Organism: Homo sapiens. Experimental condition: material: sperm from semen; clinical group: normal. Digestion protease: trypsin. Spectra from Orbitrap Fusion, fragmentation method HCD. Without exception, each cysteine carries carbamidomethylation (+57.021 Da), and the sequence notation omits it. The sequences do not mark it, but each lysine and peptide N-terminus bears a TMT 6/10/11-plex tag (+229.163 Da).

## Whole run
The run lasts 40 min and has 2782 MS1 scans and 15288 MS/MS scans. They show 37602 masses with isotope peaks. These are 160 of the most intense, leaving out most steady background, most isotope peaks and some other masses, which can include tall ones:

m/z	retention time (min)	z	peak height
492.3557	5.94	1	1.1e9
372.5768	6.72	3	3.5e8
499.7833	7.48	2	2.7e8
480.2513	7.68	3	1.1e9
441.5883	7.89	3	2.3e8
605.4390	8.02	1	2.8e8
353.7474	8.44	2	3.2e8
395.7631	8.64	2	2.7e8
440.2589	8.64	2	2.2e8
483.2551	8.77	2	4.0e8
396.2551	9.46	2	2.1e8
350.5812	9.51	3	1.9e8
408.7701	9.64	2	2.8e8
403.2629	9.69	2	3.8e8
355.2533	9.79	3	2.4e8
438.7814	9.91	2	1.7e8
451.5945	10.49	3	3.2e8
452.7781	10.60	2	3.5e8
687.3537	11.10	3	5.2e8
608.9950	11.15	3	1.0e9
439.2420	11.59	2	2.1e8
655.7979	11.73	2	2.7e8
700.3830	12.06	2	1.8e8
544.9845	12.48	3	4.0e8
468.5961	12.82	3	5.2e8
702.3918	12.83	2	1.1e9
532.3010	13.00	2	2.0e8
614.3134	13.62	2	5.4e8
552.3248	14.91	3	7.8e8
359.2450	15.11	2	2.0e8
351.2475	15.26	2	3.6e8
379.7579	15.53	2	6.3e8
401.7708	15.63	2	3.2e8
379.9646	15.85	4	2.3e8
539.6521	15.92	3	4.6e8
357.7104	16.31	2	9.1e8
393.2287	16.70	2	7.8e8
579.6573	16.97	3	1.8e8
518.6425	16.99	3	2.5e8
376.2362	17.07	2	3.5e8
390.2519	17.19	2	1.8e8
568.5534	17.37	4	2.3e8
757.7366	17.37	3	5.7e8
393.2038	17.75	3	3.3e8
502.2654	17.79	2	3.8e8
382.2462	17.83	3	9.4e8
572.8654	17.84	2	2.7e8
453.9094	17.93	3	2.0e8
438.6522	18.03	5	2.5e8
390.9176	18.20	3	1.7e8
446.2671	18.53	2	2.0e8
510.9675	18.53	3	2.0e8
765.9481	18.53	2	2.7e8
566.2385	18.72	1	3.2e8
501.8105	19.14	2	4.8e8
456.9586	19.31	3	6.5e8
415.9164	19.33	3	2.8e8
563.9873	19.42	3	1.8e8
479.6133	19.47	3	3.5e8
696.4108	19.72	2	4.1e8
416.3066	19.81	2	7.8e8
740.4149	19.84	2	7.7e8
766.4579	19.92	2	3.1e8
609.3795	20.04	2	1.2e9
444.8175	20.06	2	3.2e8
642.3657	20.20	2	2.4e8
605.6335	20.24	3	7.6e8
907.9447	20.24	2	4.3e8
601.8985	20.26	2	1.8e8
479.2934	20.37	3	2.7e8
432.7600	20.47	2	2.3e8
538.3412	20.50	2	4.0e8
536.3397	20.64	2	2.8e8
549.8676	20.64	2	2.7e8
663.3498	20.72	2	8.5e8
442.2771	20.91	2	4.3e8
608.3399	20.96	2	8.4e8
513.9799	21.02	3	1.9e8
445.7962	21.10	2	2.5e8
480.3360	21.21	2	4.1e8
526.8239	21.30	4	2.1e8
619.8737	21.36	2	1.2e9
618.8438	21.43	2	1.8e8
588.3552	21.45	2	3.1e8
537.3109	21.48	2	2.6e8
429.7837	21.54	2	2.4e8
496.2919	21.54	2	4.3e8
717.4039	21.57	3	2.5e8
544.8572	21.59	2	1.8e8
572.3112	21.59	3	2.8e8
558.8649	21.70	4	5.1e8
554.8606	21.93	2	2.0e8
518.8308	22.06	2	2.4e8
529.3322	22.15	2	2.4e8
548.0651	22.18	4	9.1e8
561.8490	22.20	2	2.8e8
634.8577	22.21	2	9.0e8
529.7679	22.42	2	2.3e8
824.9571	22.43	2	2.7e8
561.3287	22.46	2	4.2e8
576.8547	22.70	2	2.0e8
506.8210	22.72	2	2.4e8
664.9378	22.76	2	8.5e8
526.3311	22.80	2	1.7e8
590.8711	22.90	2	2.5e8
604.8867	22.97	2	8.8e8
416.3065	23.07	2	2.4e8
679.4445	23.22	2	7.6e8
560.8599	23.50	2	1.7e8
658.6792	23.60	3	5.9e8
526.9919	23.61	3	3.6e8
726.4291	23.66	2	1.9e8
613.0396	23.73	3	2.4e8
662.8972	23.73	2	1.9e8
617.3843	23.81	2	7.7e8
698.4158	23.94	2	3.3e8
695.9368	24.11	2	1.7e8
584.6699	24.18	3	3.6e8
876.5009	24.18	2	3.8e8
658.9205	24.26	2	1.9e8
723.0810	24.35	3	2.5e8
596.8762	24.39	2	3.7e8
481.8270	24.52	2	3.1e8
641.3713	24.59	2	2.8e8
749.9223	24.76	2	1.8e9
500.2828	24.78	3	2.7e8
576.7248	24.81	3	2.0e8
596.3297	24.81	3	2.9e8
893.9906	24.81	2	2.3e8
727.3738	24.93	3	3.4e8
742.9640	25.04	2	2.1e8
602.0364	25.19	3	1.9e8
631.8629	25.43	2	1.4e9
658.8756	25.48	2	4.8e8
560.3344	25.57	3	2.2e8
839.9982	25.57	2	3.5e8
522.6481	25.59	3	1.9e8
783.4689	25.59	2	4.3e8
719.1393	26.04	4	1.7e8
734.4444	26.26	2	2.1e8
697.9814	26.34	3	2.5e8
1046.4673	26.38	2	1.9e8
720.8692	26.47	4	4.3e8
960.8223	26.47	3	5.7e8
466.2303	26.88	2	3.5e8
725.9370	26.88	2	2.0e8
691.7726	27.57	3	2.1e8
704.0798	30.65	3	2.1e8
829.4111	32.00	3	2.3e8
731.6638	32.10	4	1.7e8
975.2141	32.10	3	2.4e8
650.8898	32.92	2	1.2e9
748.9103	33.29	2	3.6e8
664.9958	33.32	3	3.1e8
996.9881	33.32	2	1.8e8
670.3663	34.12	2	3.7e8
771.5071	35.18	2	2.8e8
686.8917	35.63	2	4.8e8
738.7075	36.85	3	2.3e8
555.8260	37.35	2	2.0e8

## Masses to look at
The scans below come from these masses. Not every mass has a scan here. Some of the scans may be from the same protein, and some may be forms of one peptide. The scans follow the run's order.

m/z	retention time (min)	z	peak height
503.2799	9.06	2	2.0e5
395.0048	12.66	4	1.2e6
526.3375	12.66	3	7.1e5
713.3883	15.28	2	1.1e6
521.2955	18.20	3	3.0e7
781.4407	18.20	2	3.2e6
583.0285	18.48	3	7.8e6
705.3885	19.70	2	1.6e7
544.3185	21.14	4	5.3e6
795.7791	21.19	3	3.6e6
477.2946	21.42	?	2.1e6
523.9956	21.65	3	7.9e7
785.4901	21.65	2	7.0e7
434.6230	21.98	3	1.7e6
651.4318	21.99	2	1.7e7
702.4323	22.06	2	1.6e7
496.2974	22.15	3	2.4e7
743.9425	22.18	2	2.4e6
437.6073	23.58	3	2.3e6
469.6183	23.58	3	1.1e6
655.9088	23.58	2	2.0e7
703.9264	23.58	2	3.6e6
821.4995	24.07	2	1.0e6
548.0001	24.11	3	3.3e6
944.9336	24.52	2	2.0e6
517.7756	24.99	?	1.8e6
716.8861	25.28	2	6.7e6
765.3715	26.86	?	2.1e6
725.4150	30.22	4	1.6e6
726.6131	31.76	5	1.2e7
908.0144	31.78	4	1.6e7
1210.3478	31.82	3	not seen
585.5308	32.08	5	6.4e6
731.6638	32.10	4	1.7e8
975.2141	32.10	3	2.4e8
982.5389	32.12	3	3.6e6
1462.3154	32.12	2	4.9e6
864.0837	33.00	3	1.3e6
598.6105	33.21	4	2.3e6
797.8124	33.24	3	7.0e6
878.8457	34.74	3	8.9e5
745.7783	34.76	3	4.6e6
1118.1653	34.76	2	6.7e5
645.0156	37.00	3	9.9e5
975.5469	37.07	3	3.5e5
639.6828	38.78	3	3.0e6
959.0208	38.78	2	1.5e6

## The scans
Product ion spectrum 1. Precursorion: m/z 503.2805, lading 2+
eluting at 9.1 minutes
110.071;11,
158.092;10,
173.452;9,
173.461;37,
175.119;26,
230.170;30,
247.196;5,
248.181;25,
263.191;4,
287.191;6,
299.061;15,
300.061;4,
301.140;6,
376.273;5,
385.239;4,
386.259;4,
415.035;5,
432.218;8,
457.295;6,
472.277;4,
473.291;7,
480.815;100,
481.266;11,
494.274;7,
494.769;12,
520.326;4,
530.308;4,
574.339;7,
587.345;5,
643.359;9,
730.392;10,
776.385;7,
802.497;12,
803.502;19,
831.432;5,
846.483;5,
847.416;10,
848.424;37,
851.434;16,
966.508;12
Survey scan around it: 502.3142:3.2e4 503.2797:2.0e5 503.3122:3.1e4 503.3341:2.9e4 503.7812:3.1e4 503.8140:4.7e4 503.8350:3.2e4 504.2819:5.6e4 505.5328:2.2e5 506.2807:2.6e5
Marked peaks:
175.119  y1+ +R
287.191  b1+ +G
386.259  b2+ +V
643.359  b5+ +GAE
730.392  b6+ +S
831.432  b7+ +T
158.092  y1-NH3+
494.274  prec-H2O++
494.769  prec-NH3++
230.170  whole tag
Interpretation: GVGAESTR
Estimated probability: 0.95
From: WD repeat- and FYVE domain-containing protein 4 (WDFY4, Q6ZS81)

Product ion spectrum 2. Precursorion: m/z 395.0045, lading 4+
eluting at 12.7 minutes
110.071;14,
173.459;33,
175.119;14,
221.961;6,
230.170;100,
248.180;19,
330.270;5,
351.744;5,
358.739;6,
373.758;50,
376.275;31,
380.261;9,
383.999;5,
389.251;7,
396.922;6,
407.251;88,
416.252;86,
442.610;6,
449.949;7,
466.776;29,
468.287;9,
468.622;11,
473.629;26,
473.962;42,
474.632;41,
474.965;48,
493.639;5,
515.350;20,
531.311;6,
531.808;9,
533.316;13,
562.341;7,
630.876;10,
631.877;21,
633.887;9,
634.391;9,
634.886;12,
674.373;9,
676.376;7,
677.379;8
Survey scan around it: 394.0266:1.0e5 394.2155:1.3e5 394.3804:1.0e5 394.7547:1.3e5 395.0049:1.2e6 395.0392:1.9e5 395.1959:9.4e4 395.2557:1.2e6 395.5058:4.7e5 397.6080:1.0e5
Marked peaks:
376.275  y1+ +K
373.758  y4++ +TIR
358.739  b2++ +EK
416.252  b3++ +D
466.776  b4++ +T
515.350  y2-NH3+
407.251  b3-H2O++
230.170  whole tag
Interpretation: EKDTIRK
Estimated probability: 0.95
From: Protein farnesyltransferase/geranylgeranyltransferase type-1 subunit alpha (FNTA, P49354)

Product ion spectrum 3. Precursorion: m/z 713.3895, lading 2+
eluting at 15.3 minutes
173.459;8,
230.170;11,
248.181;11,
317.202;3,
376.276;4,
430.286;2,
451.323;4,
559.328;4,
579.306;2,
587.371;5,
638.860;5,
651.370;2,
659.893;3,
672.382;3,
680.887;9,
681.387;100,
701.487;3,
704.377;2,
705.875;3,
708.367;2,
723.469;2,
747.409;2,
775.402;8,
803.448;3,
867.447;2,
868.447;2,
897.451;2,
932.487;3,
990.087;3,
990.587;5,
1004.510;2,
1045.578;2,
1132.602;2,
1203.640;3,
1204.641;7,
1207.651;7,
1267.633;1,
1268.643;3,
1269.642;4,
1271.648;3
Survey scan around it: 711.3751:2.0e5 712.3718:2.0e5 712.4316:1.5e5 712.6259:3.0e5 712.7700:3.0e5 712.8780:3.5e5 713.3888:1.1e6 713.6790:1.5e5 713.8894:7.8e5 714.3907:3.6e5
Marked peaks:
376.276  y1+ +K
651.370  y3+ +M[Oxidation]Q
867.447  y5+ +TD
317.202  b1+ +S
430.286  b2+ +L
559.328  b3+ +E
775.402  b5+ +TD
587.371  y3-CH4SO+
803.448  y5-CH4SO+
932.487  y6-CH4SO+
1045.578  y7-CH4SO+
747.409  a5+
681.387  prec-CH4SO++
704.377  prec-H2O++
230.170  whole tag
Interpretation: SLETDM[Oxidation]QK
Estimated probability: 0.90
From: Fibrous sheath-interacting protein 2 (FSIP2, Q5CZC0)

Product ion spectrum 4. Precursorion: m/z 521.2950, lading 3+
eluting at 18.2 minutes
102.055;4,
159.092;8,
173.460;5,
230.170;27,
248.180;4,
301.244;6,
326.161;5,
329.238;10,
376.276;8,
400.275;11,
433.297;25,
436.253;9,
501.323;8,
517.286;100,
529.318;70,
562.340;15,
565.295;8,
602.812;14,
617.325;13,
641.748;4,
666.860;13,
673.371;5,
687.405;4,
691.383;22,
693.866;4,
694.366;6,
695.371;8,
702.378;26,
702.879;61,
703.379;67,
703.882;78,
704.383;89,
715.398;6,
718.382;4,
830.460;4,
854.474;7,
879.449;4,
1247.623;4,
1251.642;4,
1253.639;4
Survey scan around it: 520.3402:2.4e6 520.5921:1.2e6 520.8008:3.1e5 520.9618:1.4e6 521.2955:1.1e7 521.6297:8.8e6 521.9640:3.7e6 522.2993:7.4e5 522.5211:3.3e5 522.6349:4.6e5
Marked peaks:
376.276  y1+ +K
433.297  y2+ +G
562.340  y3+ +E
691.383  y4+ +E
517.286  y6++ +WR
617.325  y8++ +AE
329.238  b1+ +V
400.275  b2+ +A
529.318  b3+ +E
715.398  b4+ +W
436.253  b5++ +R
565.295  b7++ +EE
673.371  y4-H2O+
830.460  y5-NH3+
854.474  b5-NH3+
301.244  a1+
501.323  a3+
687.405  a4+
102.055  imm E
159.092  imm W
230.170  whole tag
Interpretation: VAEWREEGK
Estimated probability: 0.99
From: RuvB-like 2 (RUVBL2, Q9Y230)

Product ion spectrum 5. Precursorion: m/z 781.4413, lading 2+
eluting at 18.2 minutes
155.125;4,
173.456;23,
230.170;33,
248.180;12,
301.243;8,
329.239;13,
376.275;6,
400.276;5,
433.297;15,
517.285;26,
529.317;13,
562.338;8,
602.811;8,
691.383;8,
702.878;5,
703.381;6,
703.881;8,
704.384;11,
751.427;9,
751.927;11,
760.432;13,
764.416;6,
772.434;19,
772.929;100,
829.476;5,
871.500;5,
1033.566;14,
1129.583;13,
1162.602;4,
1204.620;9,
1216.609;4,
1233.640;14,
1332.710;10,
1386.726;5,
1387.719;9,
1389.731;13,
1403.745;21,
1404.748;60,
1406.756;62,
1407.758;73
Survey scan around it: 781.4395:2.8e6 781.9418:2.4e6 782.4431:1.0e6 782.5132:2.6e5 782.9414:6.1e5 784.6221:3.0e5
The same neutral mass as scan 4, at another charge and at about the same time. Recurring here: scan 4's b1+, b2+, b3+, y1+, y2+, y3+, y4+ and y6++.
Marked peaks:
376.275  y1+ +K
433.297  y2+ +G
562.338  y3+ +E
691.383  y4+ +E
1033.566  y6+ +WR
517.285  y6++
1162.602  y7+ +E
1233.640  y8+ +A
329.239  b1+ +V
400.276  b2+ +A
529.317  b3+ +E
871.500  b5+ +WR
1129.583  b7+ +EE
829.476  y5-H2O+
1216.609  y8-NH3+
301.243  a1+
772.434  prec-H2O++
772.929  prec-NH3++
230.170  whole tag
Interpretation: VAEWREEGK
Estimated probability: 0.99
From: RuvB-like 2 (RUVBL2, Q9Y230)

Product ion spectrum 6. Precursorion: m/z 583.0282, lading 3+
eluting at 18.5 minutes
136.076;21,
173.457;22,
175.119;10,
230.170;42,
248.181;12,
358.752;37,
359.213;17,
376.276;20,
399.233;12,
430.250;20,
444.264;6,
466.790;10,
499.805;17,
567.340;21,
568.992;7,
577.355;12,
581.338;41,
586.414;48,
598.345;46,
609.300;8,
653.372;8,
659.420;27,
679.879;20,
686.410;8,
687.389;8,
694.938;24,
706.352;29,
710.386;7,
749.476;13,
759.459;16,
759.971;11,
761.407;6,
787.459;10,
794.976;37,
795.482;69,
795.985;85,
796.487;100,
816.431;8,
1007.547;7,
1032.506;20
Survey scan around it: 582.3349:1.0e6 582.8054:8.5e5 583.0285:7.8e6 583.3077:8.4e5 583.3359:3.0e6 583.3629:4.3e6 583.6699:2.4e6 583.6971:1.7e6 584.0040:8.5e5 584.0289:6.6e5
Marked peaks:
376.276  y1+ +K
586.414  y3+ +PL
749.476  y4+ +Y
659.420  y7++ +PNK
694.938  y8++ +A
359.213  b1+ +E
430.250  b2+ +A
499.805  b5++ +PNK
581.338  b6++ +Y
686.410  b8++ +PL
577.355  prec-NH3+++
136.076  imm Y
230.170  whole tag
Interpretation: EAPNKYPLK
Estimated probability: 0.99
From: Fibrous sheath-interacting protein 2 (FSIP2, Q5CZC0)

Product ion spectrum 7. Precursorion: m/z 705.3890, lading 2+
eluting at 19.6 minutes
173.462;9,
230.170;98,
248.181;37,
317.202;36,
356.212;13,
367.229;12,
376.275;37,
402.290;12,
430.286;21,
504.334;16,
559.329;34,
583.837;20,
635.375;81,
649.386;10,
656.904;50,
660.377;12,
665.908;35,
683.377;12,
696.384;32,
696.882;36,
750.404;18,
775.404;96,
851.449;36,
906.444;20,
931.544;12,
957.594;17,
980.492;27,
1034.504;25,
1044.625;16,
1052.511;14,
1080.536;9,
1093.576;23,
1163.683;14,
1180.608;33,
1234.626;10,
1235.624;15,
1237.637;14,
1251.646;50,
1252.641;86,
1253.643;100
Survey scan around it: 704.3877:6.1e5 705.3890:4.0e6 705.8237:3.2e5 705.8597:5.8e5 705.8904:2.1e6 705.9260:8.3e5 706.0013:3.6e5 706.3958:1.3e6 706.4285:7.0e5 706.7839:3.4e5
Compared with scan 3, this peptide measures about 16.00 Da lighter. Shared peaks include scan 3's b1+, b2+, b3+, b5+ and y1+. Shifted by that mass: that scan's y3+ to 635.375, y5+ to 851.449.
Marked peaks:
376.275  y1+ +K
504.334  y2+ +Q
635.375  y3+ +M
750.404  y4+ +D
851.449  y5+ +T
980.492  y6+ +E
1093.576  y7+ +L
317.202  b1+ +S
430.286  b2+ +L
559.329  b3+ +E
660.377  b4+ +T
775.404  b5+ +D
906.444  b6+ +M
1034.504  b7+ +Q
402.290  a2+
696.384  prec-H2O++
696.882  prec-NH3++
230.170  whole tag
Interpretation: SLETDMQK
Estimated probability: 0.99
From: Fibrous sheath-interacting protein 2 (FSIP2, Q5CZC0)

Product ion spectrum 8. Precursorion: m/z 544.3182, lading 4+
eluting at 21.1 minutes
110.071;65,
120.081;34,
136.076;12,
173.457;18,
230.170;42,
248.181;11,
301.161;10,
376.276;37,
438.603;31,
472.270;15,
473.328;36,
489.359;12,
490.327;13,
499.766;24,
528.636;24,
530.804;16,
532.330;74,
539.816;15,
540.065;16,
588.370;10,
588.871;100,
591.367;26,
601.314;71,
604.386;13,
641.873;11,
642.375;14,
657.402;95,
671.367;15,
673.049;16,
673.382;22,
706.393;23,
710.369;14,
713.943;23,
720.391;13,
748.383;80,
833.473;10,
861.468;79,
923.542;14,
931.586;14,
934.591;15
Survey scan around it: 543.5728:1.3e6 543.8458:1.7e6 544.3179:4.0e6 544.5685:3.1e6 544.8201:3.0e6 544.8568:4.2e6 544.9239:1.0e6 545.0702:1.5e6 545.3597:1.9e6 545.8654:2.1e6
Marked peaks:
376.276  y1+ +K
591.367  y3+ +TN
706.393  y4+ +D
532.330  y5++ +K
588.871  y6++ +L
657.402  y7++ +H
438.603  y7+++
713.943  y8++ +L
472.270  b2+ +QN
601.314  b3+ +E
748.383  b4+ +F
861.468  b5+ +L
499.766  b6++ +H
528.636  b9+++ +LKD
720.391  a4+
833.473  a5+
539.816  prec-H2O++++
540.065  prec-NH3++++
110.071  imm H
120.081  imm F
230.170  whole tag
Interpretation: QNEFLHLKDTNK
Estimated probability: 0.99
From: Fibrous sheath-interacting protein 2 (FSIP2, Q5CZC0)

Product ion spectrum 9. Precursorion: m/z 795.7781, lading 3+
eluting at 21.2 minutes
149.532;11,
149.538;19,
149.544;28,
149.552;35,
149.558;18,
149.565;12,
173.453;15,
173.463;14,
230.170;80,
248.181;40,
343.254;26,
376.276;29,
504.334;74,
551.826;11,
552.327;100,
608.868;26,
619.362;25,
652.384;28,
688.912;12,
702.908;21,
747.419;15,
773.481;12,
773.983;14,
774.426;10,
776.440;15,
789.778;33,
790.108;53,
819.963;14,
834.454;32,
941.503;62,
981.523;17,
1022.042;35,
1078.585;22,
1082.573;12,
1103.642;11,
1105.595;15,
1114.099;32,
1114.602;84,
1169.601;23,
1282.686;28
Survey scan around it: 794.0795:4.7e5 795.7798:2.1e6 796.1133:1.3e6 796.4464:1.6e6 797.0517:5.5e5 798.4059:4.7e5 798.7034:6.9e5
Marked peaks:
376.276  y1+ +K
504.334  y2+ +Q
619.362  y3+ +D
747.419  y4+ +Q
834.454  y5+ +S
981.523  y6+ +F
1082.573  y7+ +T
1169.601  y8+ +S
1282.686  y9+ +I
1022.042  y14++
343.254  b1+ +L
1103.642  b6+
552.327  b6++
608.868  b7++ +I
652.384  b8++ +S
702.908  b9++ +T
776.440  b10++ +F
819.963  b11++ +S
941.503  b13++ +QD
789.778  prec-H2O+++
790.108  prec-NH3+++
230.170  whole tag
Interpretation: LSSNKDISTFSQDQK
Estimated probability: 0.99
From: Fibrous sheath-interacting protein 2 (FSIP2, Q5CZC0)

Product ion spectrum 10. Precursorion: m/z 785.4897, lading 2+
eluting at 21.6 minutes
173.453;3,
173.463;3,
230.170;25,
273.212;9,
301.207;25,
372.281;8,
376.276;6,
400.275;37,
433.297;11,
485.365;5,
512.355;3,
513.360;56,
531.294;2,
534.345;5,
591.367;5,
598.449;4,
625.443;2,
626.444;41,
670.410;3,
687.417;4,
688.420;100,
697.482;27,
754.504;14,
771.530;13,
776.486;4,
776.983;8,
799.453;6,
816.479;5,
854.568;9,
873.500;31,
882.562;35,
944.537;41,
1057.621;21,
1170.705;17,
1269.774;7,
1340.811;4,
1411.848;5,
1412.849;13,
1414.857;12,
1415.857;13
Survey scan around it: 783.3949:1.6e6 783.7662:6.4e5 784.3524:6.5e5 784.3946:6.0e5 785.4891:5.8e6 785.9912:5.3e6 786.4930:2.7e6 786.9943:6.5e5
Marked peaks:
376.276  y1+ +K
433.297  y2+ +G
534.345  y3+ +T
591.367  y4+ +G
688.420  y5+ +P
816.479  y6+ +Q
873.500  y7+ +G
944.537  y8+ +A
1057.621  y9+ +I
1170.705  y10+ +L
1269.774  y11+ +V
301.207  b1+ +A
400.275  b2+ +V
513.360  b3+ +L
626.444  b4+ +I
697.482  b5+ +A
754.504  b6+ +G
882.562  b7+ +Q
670.410  y5-H2O+
799.453  y6-NH3+
273.212  a1+
372.281  a2+
485.365  a3+
598.449  a4+
854.568  a7+
776.486  prec-H2O++
776.983  prec-NH3++
230.170  whole tag
Interpretation: AVLIAGQPGTGK
Estimated probability: 0.99
From: RuvB-like 2 (RUVBL2, Q9Y230)

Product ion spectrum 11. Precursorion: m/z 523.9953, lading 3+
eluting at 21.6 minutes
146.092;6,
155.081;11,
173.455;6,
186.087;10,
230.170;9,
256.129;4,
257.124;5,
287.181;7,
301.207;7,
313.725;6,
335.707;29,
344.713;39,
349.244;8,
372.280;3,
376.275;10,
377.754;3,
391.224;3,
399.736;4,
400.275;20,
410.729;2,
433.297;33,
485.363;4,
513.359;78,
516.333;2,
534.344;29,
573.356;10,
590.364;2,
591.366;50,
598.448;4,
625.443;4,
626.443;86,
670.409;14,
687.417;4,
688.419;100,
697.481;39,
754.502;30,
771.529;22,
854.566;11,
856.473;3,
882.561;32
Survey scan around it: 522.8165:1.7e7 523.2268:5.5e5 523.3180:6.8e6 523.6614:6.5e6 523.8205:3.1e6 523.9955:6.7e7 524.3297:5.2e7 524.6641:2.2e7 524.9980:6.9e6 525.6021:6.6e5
The same neutral mass as scan 10, in a different charge state and at about the same time. The peaks in common include scan 10's b5+, b6+, b7+, y1+, y2+, y3+, y4+ and y5+.
Marked peaks:
376.275  y1+ +K
433.297  y2+ +G
534.344  y3+ +T
591.366  y4+ +G
688.419  y5+ +P
344.713  y5++
301.207  b1+ +A
400.275  b2+ +V
513.359  b3+ +L
626.443  b4+ +I
697.481  b5+ +A
754.502  b6+ +G
882.561  b7+ +Q
516.333  y3-H2O+
573.356  y4-H2O+
287.181  y4-H2O++
670.409  y5-H2O+
335.707  y5-H2O++
399.736  y6-H2O++
856.473  y7-NH3+
372.280  a2+
485.363  a3+
598.448  a4+
854.566  a7+
155.081  int. PG
186.087  int. GQ
256.129  int. PGT
257.124  int. AGQ
230.170  whole tag
Interpretation: AVLIAGQPGTGK
Estimated probability: 0.99
From: RuvB-like 2 (RUVBL2, Q9Y230)

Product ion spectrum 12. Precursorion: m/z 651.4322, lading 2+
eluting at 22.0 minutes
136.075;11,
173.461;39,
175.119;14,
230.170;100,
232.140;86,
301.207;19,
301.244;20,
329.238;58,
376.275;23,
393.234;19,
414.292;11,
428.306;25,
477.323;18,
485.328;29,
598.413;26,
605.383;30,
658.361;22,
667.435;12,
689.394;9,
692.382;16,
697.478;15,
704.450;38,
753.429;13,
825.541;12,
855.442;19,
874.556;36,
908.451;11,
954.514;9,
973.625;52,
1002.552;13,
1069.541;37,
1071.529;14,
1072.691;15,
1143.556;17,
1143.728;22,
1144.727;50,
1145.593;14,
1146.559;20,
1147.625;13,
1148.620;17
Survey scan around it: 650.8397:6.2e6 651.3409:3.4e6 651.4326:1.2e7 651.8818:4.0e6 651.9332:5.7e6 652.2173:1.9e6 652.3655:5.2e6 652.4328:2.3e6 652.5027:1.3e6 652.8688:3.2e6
Marked peaks:
376.275  y1+ +K
477.323  y2+ +T
605.383  y3+ +Q
704.450  y4+ +V
874.556  y6+ +GI
973.625  y7+ +V
329.238  b1+ +V
428.306  b2+ +V
485.328  b3+ +G
598.413  b4+ +I
697.478  b5+ +V
825.541  b6+ +Q
301.244  a1+
230.170  whole tag
Interpretation: VVGIVQTK
Estimated probability: 0.99
From: Fibrous sheath-interacting protein 2 (FSIP2, Q5CZC0)
Likely interfering peptide: YIGEYVDGR [z=2] - y1+ 175.119, y2+ 232.140, b4+ 692.382, b5+ 855.442, y8+ 908.451, b6+ 954.514, b7+ 1069.541

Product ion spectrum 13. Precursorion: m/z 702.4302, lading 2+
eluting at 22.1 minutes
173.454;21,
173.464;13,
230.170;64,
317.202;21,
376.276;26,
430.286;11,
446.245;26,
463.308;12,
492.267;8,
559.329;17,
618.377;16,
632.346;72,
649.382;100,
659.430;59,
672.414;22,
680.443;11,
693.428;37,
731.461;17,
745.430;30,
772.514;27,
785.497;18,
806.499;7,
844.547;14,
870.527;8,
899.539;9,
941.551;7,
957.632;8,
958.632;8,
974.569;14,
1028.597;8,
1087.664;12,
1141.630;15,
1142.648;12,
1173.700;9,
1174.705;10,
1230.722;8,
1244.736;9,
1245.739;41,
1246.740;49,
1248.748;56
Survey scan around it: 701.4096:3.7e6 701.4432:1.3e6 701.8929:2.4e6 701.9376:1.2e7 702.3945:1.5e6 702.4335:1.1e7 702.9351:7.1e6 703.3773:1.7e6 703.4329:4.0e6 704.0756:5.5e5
Marked peaks:
376.276  y1+ +K
463.308  y2+ +S
659.430  y4+ +PV
772.514  y5+ +I
974.569  y7+ +SD
1087.664  y8+ +I
317.202  b1+ +S
430.286  b2+ +I
632.346  b4+ +SD
745.430  b5+ +I
941.551  b7+ +PV
693.428  prec-H2O++
230.170  whole tag
Interpretation: SISDIPVSK
Estimated probability: 0.99
From: Fibrous sheath-interacting protein 2 (FSIP2, Q5CZC0)

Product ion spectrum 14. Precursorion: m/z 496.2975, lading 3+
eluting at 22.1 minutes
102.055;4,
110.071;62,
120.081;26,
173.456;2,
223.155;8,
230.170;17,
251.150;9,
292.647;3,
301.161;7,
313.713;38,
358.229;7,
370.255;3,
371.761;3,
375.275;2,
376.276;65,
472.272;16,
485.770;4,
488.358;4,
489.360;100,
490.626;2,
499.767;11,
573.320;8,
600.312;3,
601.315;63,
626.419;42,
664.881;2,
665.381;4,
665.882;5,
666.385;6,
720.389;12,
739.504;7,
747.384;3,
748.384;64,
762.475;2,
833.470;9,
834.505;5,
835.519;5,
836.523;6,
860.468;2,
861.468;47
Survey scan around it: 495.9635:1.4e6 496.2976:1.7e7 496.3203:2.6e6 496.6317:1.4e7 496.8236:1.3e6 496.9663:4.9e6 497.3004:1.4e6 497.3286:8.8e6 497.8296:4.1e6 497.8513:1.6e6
Compared with scan 8, the neutral mass is about 687.37 Da lighter. Shared peaks include scan 8's b2+, b3+, b4+, b5+, b6++ and y1+. Moved by the same mass, divided by the ion's charge: that scan's y7++ to 313.713 (y3++ here), y8++ to 370.255 (y4++ here).
Marked peaks:
376.276  y1+ +K
489.360  y2+ +L
626.419  y3+ +H
313.713  y3++
739.504  y4+ +L
370.255  y4++
358.229  b1+ +Q
472.272  b2+ +N
601.315  b3+ +E
748.384  b4+ +F
861.468  b5+ +L
499.767  b6++ +H
573.320  a3+
720.389  a4+
833.470  a5+
490.626  prec-NH3+++
223.155  int. LH-CO
251.150  int. LH
102.055  imm E
110.071  imm H
120.081  imm F
230.170  whole tag
Interpretation: QNEFLHLK
Estimated probability: 0.99
From: Fibrous sheath-interacting protein 2 (FSIP2, Q5CZC0)

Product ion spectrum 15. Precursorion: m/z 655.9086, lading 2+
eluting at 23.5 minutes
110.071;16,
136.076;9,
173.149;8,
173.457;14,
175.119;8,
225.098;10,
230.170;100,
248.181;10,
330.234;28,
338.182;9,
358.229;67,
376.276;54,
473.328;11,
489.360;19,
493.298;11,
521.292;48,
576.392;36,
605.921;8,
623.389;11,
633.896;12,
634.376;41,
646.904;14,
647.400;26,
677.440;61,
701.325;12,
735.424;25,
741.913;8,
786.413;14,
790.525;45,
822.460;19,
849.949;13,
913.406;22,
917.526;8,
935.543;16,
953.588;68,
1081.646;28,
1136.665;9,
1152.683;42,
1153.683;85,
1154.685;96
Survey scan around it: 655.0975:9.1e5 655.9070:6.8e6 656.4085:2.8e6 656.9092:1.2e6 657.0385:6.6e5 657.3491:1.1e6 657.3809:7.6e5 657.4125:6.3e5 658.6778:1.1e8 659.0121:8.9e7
Marked peaks:
376.276  y1+ +K
489.360  y2+ +L
576.392  y3+ +S
677.440  y4+ +T
790.525  y5+ +L
953.588  y6+ +Y
358.229  b1+ +Q
521.292  b2+ +Y
634.376  b3+ +L
735.424  b4+ +T
822.460  b5+ +S
935.543  b6+ +L
917.526  b6-H2O+
330.234  a1+
493.298  a2+
646.904  prec-H2O++
647.400  prec-NH3++
136.076  imm Y
230.170  whole tag
Interpretation: QYLTSLK
Estimated probability: 0.99
From: Fibrous sheath-interacting protein 2 (FSIP2, Q5CZC0)

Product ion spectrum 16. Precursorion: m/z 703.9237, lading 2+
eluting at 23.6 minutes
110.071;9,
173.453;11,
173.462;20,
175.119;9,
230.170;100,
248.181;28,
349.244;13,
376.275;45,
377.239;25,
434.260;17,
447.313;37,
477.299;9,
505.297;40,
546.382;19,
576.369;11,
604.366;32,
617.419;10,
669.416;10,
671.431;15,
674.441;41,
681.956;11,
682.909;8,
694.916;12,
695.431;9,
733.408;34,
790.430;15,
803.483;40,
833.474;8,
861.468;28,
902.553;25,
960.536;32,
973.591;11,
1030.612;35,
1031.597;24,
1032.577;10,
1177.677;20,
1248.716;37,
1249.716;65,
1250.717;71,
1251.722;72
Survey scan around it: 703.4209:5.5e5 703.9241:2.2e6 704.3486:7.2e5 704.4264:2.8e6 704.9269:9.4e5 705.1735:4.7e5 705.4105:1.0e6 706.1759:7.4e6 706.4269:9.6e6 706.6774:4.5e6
Marked peaks:
376.275  y1+ +K
447.313  y2+ +A
546.382  y3+ +V
617.419  y4+ +A
674.441  y5+ +G
803.483  y6+ +E
902.553  y7+ +V
973.591  y8+ +A
1030.612  y9+ +G
377.239  b1+ +F
434.260  b2+ +G
505.297  b3+ +A
604.366  b4+ +V
733.408  b5+ +E
790.430  b6+ +G
861.468  b7+ +A
960.536  b8+ +V
349.244  a1+
477.299  a3+
576.369  a4+
833.474  a7+
694.916  prec-H2O++
230.170  whole tag
Interpretation: FGAVEGAVAK
Estimated probability: 0.99
From: Prostaglandin E synthase 2 (PTGES2, Q9H7Z7)

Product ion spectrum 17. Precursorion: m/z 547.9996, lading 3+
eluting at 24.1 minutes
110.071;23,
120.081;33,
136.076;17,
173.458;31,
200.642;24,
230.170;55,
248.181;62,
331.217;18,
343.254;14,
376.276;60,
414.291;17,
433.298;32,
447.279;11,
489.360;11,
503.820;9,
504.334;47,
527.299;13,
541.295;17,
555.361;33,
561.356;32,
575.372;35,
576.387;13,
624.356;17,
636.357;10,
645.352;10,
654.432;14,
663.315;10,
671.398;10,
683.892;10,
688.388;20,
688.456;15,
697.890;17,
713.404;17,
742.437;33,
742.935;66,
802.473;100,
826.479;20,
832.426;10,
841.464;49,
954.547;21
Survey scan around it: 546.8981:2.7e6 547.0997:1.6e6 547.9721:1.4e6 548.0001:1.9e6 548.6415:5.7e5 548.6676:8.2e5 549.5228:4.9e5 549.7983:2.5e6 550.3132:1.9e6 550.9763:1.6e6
Marked peaks:
376.276  y1+ +K
433.298  y2+ +G
504.334  y3+ +A
575.372  y4+ +A
688.456  y5+ +I
671.398  y11++
414.291  b2+ +AL
713.404  b5+ +PSD
841.464  b6+ +Q
954.547  b7+ +I
230.170  whole tag
Interpretation: ALPSDQIIAAGK
Estimated probability: 0.90
From: Fibrous sheath-interacting protein 2 (FSIP2, Q5CZC0)

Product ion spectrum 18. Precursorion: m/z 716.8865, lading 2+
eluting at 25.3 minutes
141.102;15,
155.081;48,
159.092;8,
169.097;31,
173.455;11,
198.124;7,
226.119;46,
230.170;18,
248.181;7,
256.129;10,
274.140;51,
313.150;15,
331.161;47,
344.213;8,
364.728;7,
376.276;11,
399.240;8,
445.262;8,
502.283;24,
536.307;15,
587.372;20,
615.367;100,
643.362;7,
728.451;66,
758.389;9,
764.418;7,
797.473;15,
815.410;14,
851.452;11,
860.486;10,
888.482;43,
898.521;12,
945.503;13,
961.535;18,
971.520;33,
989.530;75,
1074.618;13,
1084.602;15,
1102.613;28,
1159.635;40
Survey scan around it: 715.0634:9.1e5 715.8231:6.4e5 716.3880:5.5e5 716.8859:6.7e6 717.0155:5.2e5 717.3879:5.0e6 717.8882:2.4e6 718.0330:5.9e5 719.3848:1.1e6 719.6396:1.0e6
Marked peaks:
274.140  y3+ +PAS
331.161  y4+ +G
344.213  b1+ +N
445.262  b2+ +T
502.283  b3+ +G
615.367  b4+ +I
728.451  b5+ +I
888.482  b6+ +C
989.530  b7+ +T
1102.613  b8+ +I
1159.635  b9+ +G
256.129  y3-H2O+
313.150  y4-H2O+
971.520  b7-H2O+
1084.602  b8-H2O+
587.372  a4+
860.486  a6+
961.535  a7+
1074.618  a8+
141.102  int. PA-CO
155.081  int. GP
169.097  int. PA
226.119  int. GPA
230.170  whole tag
Interpretation: NTGIICTIGPAS
Estimated probability: 0.99
From: Pyruvate kinase PKM (PKM, P14618)

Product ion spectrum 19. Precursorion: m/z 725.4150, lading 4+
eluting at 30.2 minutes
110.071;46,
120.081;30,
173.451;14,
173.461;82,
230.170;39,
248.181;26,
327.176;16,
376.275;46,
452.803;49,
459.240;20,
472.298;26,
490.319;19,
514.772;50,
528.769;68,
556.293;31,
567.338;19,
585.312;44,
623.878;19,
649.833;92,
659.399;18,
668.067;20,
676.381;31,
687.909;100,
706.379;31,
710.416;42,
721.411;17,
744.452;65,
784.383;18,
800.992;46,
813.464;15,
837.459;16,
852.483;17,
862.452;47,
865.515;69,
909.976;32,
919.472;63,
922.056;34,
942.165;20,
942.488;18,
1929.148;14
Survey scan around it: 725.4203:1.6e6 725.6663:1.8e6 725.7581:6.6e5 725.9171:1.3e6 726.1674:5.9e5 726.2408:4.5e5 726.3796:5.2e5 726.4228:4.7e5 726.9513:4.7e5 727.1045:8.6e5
Marked peaks:
376.275  y1+ +K
452.803  y4++ +GNK
567.338  y6++ +ND
623.878  y7++ +I
659.399  y8++ +A
687.909  y9++ +G
744.452  y10++ +L
800.992  y11++ +I
865.515  y12++ +E
922.056  y13++ +L
472.298  b2+ +LE
676.381  b4+ +GF
862.452  b6+ +AN[Deamidated]
919.472  b7+ +G
528.769  b8++ +H
585.312  b9++ +L
649.833  b10++ +E
706.379  b11++ +I
110.071  imm H
120.081  imm F
230.170  whole tag
Interpretation: LEGFAN[Deamidated]GHLEILGAINDGNKK
Estimated probability: 0.98
From: Fibrous sheath-interacting protein 2 (FSIP2, Q5CZC0)

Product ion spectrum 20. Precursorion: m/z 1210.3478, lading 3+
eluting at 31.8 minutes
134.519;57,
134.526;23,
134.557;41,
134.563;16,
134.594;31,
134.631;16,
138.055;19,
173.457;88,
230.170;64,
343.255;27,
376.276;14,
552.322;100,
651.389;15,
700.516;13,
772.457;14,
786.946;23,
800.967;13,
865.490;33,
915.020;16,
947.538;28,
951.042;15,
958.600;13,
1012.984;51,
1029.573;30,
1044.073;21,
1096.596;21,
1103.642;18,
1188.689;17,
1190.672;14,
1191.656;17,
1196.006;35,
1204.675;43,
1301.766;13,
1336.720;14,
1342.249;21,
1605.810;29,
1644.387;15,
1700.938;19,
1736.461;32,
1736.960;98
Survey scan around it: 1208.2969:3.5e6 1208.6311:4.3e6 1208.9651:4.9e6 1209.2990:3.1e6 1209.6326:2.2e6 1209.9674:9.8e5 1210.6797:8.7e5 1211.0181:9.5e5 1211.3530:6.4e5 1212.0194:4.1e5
Marked peaks:
376.276  y1+ +K
947.538  y8+
1103.642  y9+ +R
552.322  y9++
786.946  y13++
343.255  b1+ +I
700.516  b2+ +K
958.600  b4+ +EE
1188.689  b6+ +TE
1301.766  b7+ +I
651.389  b7++
772.457  b9++ +IE
800.967  b10++ +G
865.490  b11++ +E
915.020  b12++ +V
1204.675  prec-NH3+++
230.170  whole tag
Interpretation: IKEETEIIEGEVVEIQIDRPATGTGSK
Estimated probability: 0.99
From: RuvB-like 2 (RUVBL2, Q9Y230)

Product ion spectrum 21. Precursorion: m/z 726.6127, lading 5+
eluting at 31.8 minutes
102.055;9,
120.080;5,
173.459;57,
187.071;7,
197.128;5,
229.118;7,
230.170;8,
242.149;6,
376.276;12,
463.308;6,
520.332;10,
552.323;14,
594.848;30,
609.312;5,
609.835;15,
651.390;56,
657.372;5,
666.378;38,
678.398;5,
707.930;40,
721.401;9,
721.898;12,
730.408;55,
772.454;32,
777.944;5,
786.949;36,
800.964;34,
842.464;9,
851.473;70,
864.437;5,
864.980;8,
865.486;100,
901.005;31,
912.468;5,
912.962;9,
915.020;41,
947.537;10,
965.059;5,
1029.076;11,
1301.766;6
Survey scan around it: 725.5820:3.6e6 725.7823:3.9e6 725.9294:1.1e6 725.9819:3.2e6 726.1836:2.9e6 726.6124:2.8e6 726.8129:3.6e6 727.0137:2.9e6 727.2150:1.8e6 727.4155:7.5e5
The same neutral mass as scan 20, at another charge and at about the same time. Recurring here: scan 20's b9++, b10++, b11++, b12++, y1+, y8+, y9++ and y13++.
Marked peaks:
376.276  y1+ +K
463.308  y2+ +S
520.332  y3+ +G
678.398  y5+ +GT
947.537  y8+ +PAT
552.323  y9++ +R
609.835  y10++ +D
666.378  y11++ +I
730.408  y12++ +Q
786.949  y13++ +I
851.473  y14++ +E
901.005  y15++ +V
594.848  b6++
1301.766  b7+ +I
651.390  b7++
707.930  b8++ +I
772.454  b9++ +E
800.964  b10++ +G
865.486  b11++ +E
915.020  b12++ +V
1029.076  b14++ +VE
657.372  y11-H2O++
721.401  y12-H2O++
721.898  y12-NH3++
777.944  y13-H2O++
842.464  y14-H2O++
187.071  int. EG
229.118  int. EV
242.149  int. IQ
102.055  imm E
230.170  whole tag
Interpretation: IKEETEIIEGEVVEIQIDRPATGTGSK
Estimated probability: 0.99
From: RuvB-like 2 (RUVBL2, Q9Y230)

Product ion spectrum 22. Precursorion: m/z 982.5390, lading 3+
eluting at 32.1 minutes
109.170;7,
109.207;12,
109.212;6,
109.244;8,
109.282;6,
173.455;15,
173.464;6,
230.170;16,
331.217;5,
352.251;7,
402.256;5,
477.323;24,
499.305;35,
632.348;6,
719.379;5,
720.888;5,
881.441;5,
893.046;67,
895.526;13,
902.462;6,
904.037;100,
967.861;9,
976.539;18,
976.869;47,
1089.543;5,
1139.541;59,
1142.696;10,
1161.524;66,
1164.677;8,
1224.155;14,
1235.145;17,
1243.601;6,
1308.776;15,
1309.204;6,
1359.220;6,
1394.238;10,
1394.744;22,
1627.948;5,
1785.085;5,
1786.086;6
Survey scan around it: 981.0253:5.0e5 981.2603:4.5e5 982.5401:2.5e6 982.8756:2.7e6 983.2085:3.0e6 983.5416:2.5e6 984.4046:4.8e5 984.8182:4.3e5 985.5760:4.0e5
Marked peaks:
477.323  y2+ +TK
1142.696  y9+
1785.085  y14+
893.046  y14++
331.217  b1+ +T
402.256  b2+ +A
632.348  b4+ +TE
719.379  b5+ +S
1161.524  b9+
902.462  b14++
1235.145  b21++
976.539  prec-H2O+++
976.869  prec-NH3+++
230.170  whole tag
1786.086  y14+ M+1
Interpretation: TATESFASDPILYRPVAVALDTK + a sodium ion in place of a proton (+21.982 Da) (site open)
Estimated probability: 0.40
From: Pyruvate kinase PKM (PKM, P14618), if the peptide is right

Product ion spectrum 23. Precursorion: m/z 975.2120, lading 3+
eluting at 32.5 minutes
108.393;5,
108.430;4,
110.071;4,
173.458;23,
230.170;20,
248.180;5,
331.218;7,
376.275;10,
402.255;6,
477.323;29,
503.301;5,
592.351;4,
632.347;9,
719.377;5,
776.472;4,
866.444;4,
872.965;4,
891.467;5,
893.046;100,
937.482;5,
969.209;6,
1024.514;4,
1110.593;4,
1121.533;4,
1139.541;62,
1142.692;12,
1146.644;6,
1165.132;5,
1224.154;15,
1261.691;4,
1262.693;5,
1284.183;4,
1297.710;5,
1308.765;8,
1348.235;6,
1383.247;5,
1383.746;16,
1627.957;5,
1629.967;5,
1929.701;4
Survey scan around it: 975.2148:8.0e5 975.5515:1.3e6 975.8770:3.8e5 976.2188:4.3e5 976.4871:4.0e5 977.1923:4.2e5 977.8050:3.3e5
Marked peaks:
376.275  y1+ +K
477.323  y2+ +T
592.351  y3+ +D
776.472  y5+ +AL
1142.692  y9+
893.046  y14++
1146.644  y19++
1261.691  y21++ +TE
331.218  b1+ +T
402.255  b2+ +A
503.301  b3+ +T
632.347  b4+ +E
719.377  b5+ +S
866.444  b6+ +F
937.482  b7+ +A
1024.514  b8+ +S
1139.541  b9+ +D
891.467  b14++
1224.154  b21++
1121.533  b9-H2O+
969.209  prec-H2O+++
230.170  whole tag
Interpretation: TATESFASDPILYRPVAVALDTK
Estimated probability: 0.99
From: Pyruvate kinase PKM (PKM, P14618)

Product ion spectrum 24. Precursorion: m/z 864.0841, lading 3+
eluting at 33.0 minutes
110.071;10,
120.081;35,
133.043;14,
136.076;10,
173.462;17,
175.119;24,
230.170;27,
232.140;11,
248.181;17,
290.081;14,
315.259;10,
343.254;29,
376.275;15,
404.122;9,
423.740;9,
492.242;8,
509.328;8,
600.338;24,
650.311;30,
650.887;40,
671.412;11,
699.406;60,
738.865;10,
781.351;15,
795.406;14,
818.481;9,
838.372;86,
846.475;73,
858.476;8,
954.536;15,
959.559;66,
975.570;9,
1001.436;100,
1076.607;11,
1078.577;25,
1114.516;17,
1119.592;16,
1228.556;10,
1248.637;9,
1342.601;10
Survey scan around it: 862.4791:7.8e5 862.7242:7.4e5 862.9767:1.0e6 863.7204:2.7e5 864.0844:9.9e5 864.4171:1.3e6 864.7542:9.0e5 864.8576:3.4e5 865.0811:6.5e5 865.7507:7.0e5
Marked peaks:
175.119  y1+ +R
492.242  y4+ +STE
650.311  y6+ +GT
781.351  y7+ +M
838.372  y8+ +G
1001.436  y9+ +Y
1114.516  y10+ +L
1228.556  y11+ +N
1342.601  y12+ +N
343.254  b1+ +L
600.338  b3+ +PC
699.406  b4+ +V
846.475  b5+ +F
959.559  b6+ +I
1119.592  b7+ +C
1248.637  b8+ +E
315.259  a1+
671.412  a4+
818.481  a5+
290.081  int. CE
404.122  int. CEN
120.081  imm F
133.043  imm C(cam)
136.076  imm Y
230.170  whole tag
Interpretation: LPCVFICENNLYGMGTSTER
Estimated probability: 0.99
From: Pyruvate dehydrogenase E1 component subunit alpha, testis-specific form, mitochondrial (PDHA2, P29803)

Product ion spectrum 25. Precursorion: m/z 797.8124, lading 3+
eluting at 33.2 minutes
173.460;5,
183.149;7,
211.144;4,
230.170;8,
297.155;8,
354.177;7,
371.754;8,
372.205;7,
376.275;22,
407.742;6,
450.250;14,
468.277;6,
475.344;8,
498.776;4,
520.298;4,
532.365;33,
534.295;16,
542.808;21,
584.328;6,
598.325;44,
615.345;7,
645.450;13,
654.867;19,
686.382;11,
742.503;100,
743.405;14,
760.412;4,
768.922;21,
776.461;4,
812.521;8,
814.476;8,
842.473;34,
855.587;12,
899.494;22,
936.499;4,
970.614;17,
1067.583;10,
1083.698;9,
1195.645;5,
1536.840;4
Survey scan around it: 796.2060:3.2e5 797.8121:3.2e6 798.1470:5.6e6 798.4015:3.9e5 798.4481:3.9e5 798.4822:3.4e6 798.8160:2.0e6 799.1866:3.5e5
Marked peaks:
376.275  y1+ +K
475.344  y2+ +V
532.365  y3+ +G
645.450  y4+ +L
742.503  y5+ +P
371.754  y5++
855.587  y6+ +L
970.614  y7+ +D
1083.698  y8+ +L
468.277  b2+ +TH
615.345  b3+ +F
686.382  b4+ +A
743.405  b5+ +G
372.205  b5++
842.473  b6+ +V
899.494  b7+ +G
450.250  b7++
498.776  b8++ +P
1067.583  b9+ +A
534.295  b9++
1195.645  b10+ +Q
598.325  b10++
654.867  b11++ +L
1536.840  b13+ +LD
768.922  b13++
760.412  b13-NH3++
814.476  a6+
183.149  int. LP-CO
211.144  int. LP
297.155  int. PAQ
354.177  int. GPAQ
230.170  whole tag
Interpretation: THFAGVGPAQLLDLPLGVK
Estimated probability: 0.99
From: Fibrous sheath-interacting protein 2 (FSIP2, Q5CZC0)

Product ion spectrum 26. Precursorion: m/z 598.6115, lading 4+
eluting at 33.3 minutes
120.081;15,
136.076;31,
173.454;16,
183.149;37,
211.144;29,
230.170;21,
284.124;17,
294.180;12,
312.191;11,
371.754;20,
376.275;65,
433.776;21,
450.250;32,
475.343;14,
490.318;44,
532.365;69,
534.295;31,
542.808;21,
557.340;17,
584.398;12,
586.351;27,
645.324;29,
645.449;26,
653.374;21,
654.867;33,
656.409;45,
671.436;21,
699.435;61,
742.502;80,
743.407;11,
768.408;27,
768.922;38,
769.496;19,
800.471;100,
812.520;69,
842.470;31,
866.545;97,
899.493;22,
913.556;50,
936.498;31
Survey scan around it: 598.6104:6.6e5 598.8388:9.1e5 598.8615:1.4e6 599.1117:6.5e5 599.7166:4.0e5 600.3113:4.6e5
Same neutral mass as scan 25, in a different charge state and at about the same time. Shared peaks include that scan's b11++, b13++, y1+, y2+, y3+, y4+, y5+ and y5++.
Marked peaks:
376.275  y1+ +K
475.343  y2+ +V
532.365  y3+ +G
645.449  y4+ +L
742.502  y5+ +P
371.754  y5++
743.407  b5+
842.470  b6+ +V
899.493  b7+ +G
450.250  b7++
534.295  b9++ +PA
654.867  b11++ +QL
768.922  b13++ +LD
120.081  imm F
230.170  whole tag
Interpretation: THFAGVGPAQLLDLPLGVK
Estimated probability: 0.99
From: Fibrous sheath-interacting protein 2 (FSIP2, Q5CZC0)

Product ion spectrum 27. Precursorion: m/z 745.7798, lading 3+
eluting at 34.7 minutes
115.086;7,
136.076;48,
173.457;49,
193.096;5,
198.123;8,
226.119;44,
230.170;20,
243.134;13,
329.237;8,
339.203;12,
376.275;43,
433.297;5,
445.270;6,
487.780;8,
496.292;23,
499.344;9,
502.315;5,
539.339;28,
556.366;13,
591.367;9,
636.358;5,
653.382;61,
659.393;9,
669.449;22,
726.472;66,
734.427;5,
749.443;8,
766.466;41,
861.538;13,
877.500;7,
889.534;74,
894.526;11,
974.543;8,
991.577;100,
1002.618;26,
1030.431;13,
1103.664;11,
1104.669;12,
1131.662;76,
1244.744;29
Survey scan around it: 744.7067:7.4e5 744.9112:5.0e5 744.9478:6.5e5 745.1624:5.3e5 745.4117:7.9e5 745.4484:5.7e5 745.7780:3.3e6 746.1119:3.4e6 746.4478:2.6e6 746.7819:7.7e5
Marked peaks:
376.275  y1+ +K
539.339  y2+ +Y
653.382  y3+ +N
766.466  y4+ +I
894.526  y5+ +Q
991.577  y6+ +P
496.292  y6++
1104.669  y7+ +L
329.237  b1+ +V
499.344  b3+ +GL
556.366  b4+ +G
669.449  b5+ +L
726.472  b6+ +G
889.534  b7+ +Y
1002.618  b8+ +L
1131.662  b9+ +E
1244.744  b10+ +L
636.358  y3-NH3+
749.443  y4-NH3+
877.500  y5-NH3+
974.543  y6-NH3+
487.780  y6-NH3++
861.538  a7+
1103.664  a9+
198.123  int. PQ-CO
226.119  int. PQ
243.134  int. LE
339.203  int. LPQ
136.076  imm Y
230.170  whole tag
Interpretation: VGLGLGYLELPQINYK
Estimated probability: 0.99
From: Protein flightless-1 homolog (FLII, Q13045)

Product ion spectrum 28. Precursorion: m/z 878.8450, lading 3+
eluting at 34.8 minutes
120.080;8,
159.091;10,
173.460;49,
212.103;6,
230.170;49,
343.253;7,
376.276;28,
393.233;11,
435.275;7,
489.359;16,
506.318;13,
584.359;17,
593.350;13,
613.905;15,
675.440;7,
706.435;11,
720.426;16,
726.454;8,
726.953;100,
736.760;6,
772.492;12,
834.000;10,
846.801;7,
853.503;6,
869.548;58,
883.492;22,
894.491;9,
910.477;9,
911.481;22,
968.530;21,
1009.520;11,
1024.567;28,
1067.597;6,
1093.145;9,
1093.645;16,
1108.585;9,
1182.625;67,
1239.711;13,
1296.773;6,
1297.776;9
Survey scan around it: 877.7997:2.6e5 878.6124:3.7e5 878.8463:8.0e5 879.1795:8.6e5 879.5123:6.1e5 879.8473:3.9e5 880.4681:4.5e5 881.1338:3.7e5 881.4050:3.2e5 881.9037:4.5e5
Marked peaks:
376.276  y1+ +K
489.359  y2+ +L
675.440  y3+ +W
772.492  y4+ +P
869.548  y5+ +P
435.275  y5++
613.905  y6++ +K
726.953  y8++ +PE
834.000  y10++ +VD
393.233  b1+ +Y
506.318  b2+ +L
593.350  b3+ +S
706.435  b4+ +L
853.503  b5+ +F
968.530  b6+ +D
1067.597  b7+ +V
1182.625  b8+ +D
883.492  b11++ +PEK
584.359  int. PEK
120.080  imm F
159.091  imm W
230.170  whole tag
Interpretation: YLSLFDVDPEKPPWLK
Estimated probability: 0.99
From: Fibrous sheath-interacting protein 2 (FSIP2, Q5CZC0)

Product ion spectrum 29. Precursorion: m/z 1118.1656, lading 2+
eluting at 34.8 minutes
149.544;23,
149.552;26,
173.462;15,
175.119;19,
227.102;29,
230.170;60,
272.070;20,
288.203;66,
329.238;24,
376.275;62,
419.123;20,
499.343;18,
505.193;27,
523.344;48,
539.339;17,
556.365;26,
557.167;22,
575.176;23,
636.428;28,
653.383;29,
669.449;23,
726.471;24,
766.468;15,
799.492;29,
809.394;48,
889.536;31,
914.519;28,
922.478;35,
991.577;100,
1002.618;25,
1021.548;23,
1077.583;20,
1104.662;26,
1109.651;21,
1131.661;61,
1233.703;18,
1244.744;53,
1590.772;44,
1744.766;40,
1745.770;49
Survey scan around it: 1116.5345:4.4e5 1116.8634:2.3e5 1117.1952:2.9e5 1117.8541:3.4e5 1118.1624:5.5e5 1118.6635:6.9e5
Same neutral mass as scan 27, at another charge and at about the same time. Shared peaks include scan 27's b9+, b10+, y1+, y2+, y3+, y4+, y6+ and y7+.
Marked peaks:
376.275  y1+ +K
539.339  y2+ +Y
653.383  y3+ +N
766.468  y4+ +I
991.577  y6+ +PQ
1104.662  y7+ +L
1233.703  y8+ +E
329.238  b1+ +V
499.343  b3+ +GL
556.365  b4+ +G
669.449  b5+ +L
726.471  b6+ +G
889.536  b7+ +Y
1002.618  b8+ +L
1131.661  b9+ +E
1244.744  b10+ +L
1109.651  prec-NH3++
230.170  whole tag
Interpretation: VGLGLGYLELPQINYK
Estimated probability: 0.99
From: Protein flightless-1 homolog (FLII, Q13045)

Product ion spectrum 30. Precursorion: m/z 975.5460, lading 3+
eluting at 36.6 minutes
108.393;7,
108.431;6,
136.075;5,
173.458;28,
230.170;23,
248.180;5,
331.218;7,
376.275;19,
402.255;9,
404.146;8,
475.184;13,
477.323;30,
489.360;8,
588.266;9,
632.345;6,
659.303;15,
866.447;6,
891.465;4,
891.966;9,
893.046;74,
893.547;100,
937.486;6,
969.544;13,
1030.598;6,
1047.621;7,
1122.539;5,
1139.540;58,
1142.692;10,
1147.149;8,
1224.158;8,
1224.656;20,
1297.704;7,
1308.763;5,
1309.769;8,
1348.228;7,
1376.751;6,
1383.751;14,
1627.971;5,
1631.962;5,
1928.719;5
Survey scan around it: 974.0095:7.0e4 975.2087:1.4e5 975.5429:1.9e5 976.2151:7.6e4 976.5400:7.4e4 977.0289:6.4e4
Marked peaks:
376.275  y1+ +K
477.323  y2+ +T
1142.692  y9+
893.046  y14++
331.218  b1+ +T
402.255  b2+ +A
632.345  b4+ +TE
866.447  b6+ +SF
937.486  b7+ +A
1139.540  b9+ +SD
891.465  b14++
1224.158  b21++
136.075  imm Y
230.170  whole tag
891.966  b14++ M+1
893.547  y14++ M+1
1224.656  b21++ M+1
Interpretation: TATESFASDPILYRPVAVALDTK selected as M+1
Estimated probability: 0.40
From: Pyruvate kinase PKM (PKM, P14618), if the peptide is right

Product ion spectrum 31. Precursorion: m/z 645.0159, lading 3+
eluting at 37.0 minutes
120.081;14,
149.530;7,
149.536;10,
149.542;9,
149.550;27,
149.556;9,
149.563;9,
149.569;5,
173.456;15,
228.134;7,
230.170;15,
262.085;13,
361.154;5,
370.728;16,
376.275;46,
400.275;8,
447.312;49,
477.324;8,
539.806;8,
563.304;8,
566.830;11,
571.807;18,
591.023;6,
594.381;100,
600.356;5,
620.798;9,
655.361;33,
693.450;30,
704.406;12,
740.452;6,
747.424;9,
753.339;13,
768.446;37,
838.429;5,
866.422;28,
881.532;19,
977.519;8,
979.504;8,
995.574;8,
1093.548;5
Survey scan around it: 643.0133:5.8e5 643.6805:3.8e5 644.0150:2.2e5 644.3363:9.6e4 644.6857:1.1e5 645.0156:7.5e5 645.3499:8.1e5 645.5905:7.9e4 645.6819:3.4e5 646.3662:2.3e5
Marked peaks:
376.275  y1+ +K
447.312  y2+ +A
594.381  y3+ +F
693.450  y4+ +V
400.275  b2+ +AV
753.339  b5+ +AS[Phospho]D
866.422  b6+ +I
979.504  b7+ +L
1093.548  b8+ +N
655.361  b5-H3PO4+
768.446  b6-H3PO4+
881.532  b7-H3PO4+
995.574  b8-H3PO4+
838.429  a6+
228.134  int. LN
262.085  int. NM[Oxidation]
361.154  int. NM[Oxidation]V
120.081  imm F
230.170  whole tag
Interpretation: AVAS[Phospho]DILNM[Oxidation]VFAK
Estimated probability: 0.95
From: Fibrous sheath-interacting protein 2 (FSIP2, Q5CZC0)

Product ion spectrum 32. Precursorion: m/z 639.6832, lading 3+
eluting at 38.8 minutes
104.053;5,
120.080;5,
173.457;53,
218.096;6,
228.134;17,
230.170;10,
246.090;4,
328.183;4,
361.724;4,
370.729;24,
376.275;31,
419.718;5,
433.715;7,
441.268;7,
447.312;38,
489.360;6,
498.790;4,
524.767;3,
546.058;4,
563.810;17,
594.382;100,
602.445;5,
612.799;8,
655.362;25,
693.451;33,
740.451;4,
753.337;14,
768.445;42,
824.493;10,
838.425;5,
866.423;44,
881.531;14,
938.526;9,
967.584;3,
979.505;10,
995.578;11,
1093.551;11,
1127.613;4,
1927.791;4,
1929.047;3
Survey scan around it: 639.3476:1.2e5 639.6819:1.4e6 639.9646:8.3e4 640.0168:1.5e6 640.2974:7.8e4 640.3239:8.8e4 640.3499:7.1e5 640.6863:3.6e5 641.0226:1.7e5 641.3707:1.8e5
Compared with scan 31, this peptide measures about 16.00 Da lighter. The peaks in common include scan 31's b5+, b6+, b7+, b8+, y1+, y2+, y3+ and y4+.
Marked peaks:
376.275  y1+ +K
447.312  y2+ +A
594.382  y3+ +F
693.451  y4+ +V
824.493  y5+ +M
938.526  y6+ +N
753.337  b5+
866.423  b6+ +I
979.505  b7+ +L
1093.551  b8+ +N
655.362  b5-H3PO4+
768.445  b6-H3PO4+
881.531  b7-H3PO4+
995.578  b8-H3PO4+
838.425  a6+
218.096  int. NM-CO
228.134  int. LN
246.090  int. NM
104.053  imm M
120.080  imm F
230.170  whole tag
Interpretation: AVAS[Phospho]DILNMVFAK
Estimated probability: 0.90
From: Fibrous sheath-interacting protein 2 (FSIP2, Q5CZC0)

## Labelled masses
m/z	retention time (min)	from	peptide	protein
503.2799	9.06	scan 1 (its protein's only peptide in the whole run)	GVGAESTR	WDFY4 (rests on one peptide)
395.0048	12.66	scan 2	EKDTIRK	FNTA
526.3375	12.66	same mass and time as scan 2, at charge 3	EKDTIRK	FNTA
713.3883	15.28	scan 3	SLETDM[Oxidation]QK	FSIP2
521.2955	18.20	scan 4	VAEWREEGK	RUVBL2
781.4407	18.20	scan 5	VAEWREEGK	RUVBL2
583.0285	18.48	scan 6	EAPNKYPLK	FSIP2
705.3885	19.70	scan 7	SLETDMQK	FSIP2
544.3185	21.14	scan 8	QNEFLHLKDTNK	FSIP2
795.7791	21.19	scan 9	LSSNKDISTFSQDQK	FSIP2
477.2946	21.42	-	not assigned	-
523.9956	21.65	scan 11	AVLIAGQPGTGK	RUVBL2
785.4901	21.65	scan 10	AVLIAGQPGTGK	RUVBL2
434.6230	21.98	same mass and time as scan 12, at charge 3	VVGIVQTK	FSIP2
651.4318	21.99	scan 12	VVGIVQTK	FSIP2
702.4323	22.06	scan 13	SISDIPVSK	FSIP2
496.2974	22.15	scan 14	QNEFLHLK	FSIP2
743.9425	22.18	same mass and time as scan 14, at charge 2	QNEFLHLK	FSIP2
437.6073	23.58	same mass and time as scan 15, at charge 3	QYLTSLK	FSIP2
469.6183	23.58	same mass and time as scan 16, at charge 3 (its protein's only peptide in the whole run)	FGAVEGAVAK	PTGES2 (rests on one peptide)
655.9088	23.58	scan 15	QYLTSLK	FSIP2
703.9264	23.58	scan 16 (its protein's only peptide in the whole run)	FGAVEGAVAK	PTGES2 (rests on one peptide)
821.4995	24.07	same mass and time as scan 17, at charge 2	ALPSDQIIAAGK	FSIP2
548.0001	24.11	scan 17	ALPSDQIIAAGK	FSIP2
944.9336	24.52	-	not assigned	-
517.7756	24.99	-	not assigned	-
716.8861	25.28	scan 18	NTGIICTIGPAS	PKM
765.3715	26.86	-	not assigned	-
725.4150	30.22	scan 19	LEGFAN[Deamidated]GHLEILGAINDGNKK	FSIP2
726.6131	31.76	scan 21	IKEETEIIEGEVVEIQIDRPATGTGSK	RUVBL2
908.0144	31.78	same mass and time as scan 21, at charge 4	IKEETEIIEGEVVEIQIDRPATGTGSK	RUVBL2
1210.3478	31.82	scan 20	IKEETEIIEGEVVEIQIDRPATGTGSK	RUVBL2
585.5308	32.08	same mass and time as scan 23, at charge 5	TATESFASDPILYRPVAVALDTK	PKM
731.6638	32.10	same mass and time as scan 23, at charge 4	TATESFASDPILYRPVAVALDTK	PKM
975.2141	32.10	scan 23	TATESFASDPILYRPVAVALDTK	PKM
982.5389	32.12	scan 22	TATESFASDPILYRPVAVALDTK, carrying a sodium ion in place of a proton (+21.982 Da) at an undetermined site (only a guess)	PKM, if the peptide is right
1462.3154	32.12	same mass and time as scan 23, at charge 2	TATESFASDPILYRPVAVALDTK	PKM
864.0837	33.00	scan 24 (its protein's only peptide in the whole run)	LPCVFICENNLYGMGTSTER	PDHA2 (rests on one peptide)
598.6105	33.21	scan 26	THFAGVGPAQLLDLPLGVK	FSIP2
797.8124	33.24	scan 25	THFAGVGPAQLLDLPLGVK	FSIP2
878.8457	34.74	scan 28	YLSLFDVDPEKPPWLK	FSIP2
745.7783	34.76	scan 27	VGLGLGYLELPQINYK	FLII
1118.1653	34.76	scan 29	VGLGLGYLELPQINYK	FLII
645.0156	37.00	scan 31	AVAS[Phospho]DILNM[Oxidation]VFAK	FSIP2
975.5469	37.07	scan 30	TATESFASDPILYRPVAVALDTK selected as M+1 (only a guess)	PKM, if the peptide is right
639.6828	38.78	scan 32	AVAS[Phospho]DILNMVFAK	FSIP2
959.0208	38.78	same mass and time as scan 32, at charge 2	AVAS[Phospho]DILNMVFAK	FSIP2

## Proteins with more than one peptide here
- Scans 3, 6, 7, 8, 9, 12, 13, 14, 15, 17, 19, 25, 26, 28, 31 and 32: 13 peptides of Fibrous sheath-interacting protein 2 (FSIP2, Q5CZC0). These scans cover residues 38-56, 142-148, 839-850, 1085-1099, 1213-1221, 1232-1247, 1580-1613, 2762-2773, 4638-4645, 4886-4894 and 6204-6211 of its 6907 residues.
- Scans 4, 5, 10, 11, 20 and 21: 3 peptides of RuvB-like 2 (RUVBL2, Q9Y230). These scans cover residues 72-83, 131-157 and 280-288 of its 463 residues.
- Scans 18 and 23: 2 peptides of Pyruvate kinase PKM (PKM, P14618). These scans cover residues 44-55 and 93-115 of its 531 residues. Scans 22 and 30 may belong here too.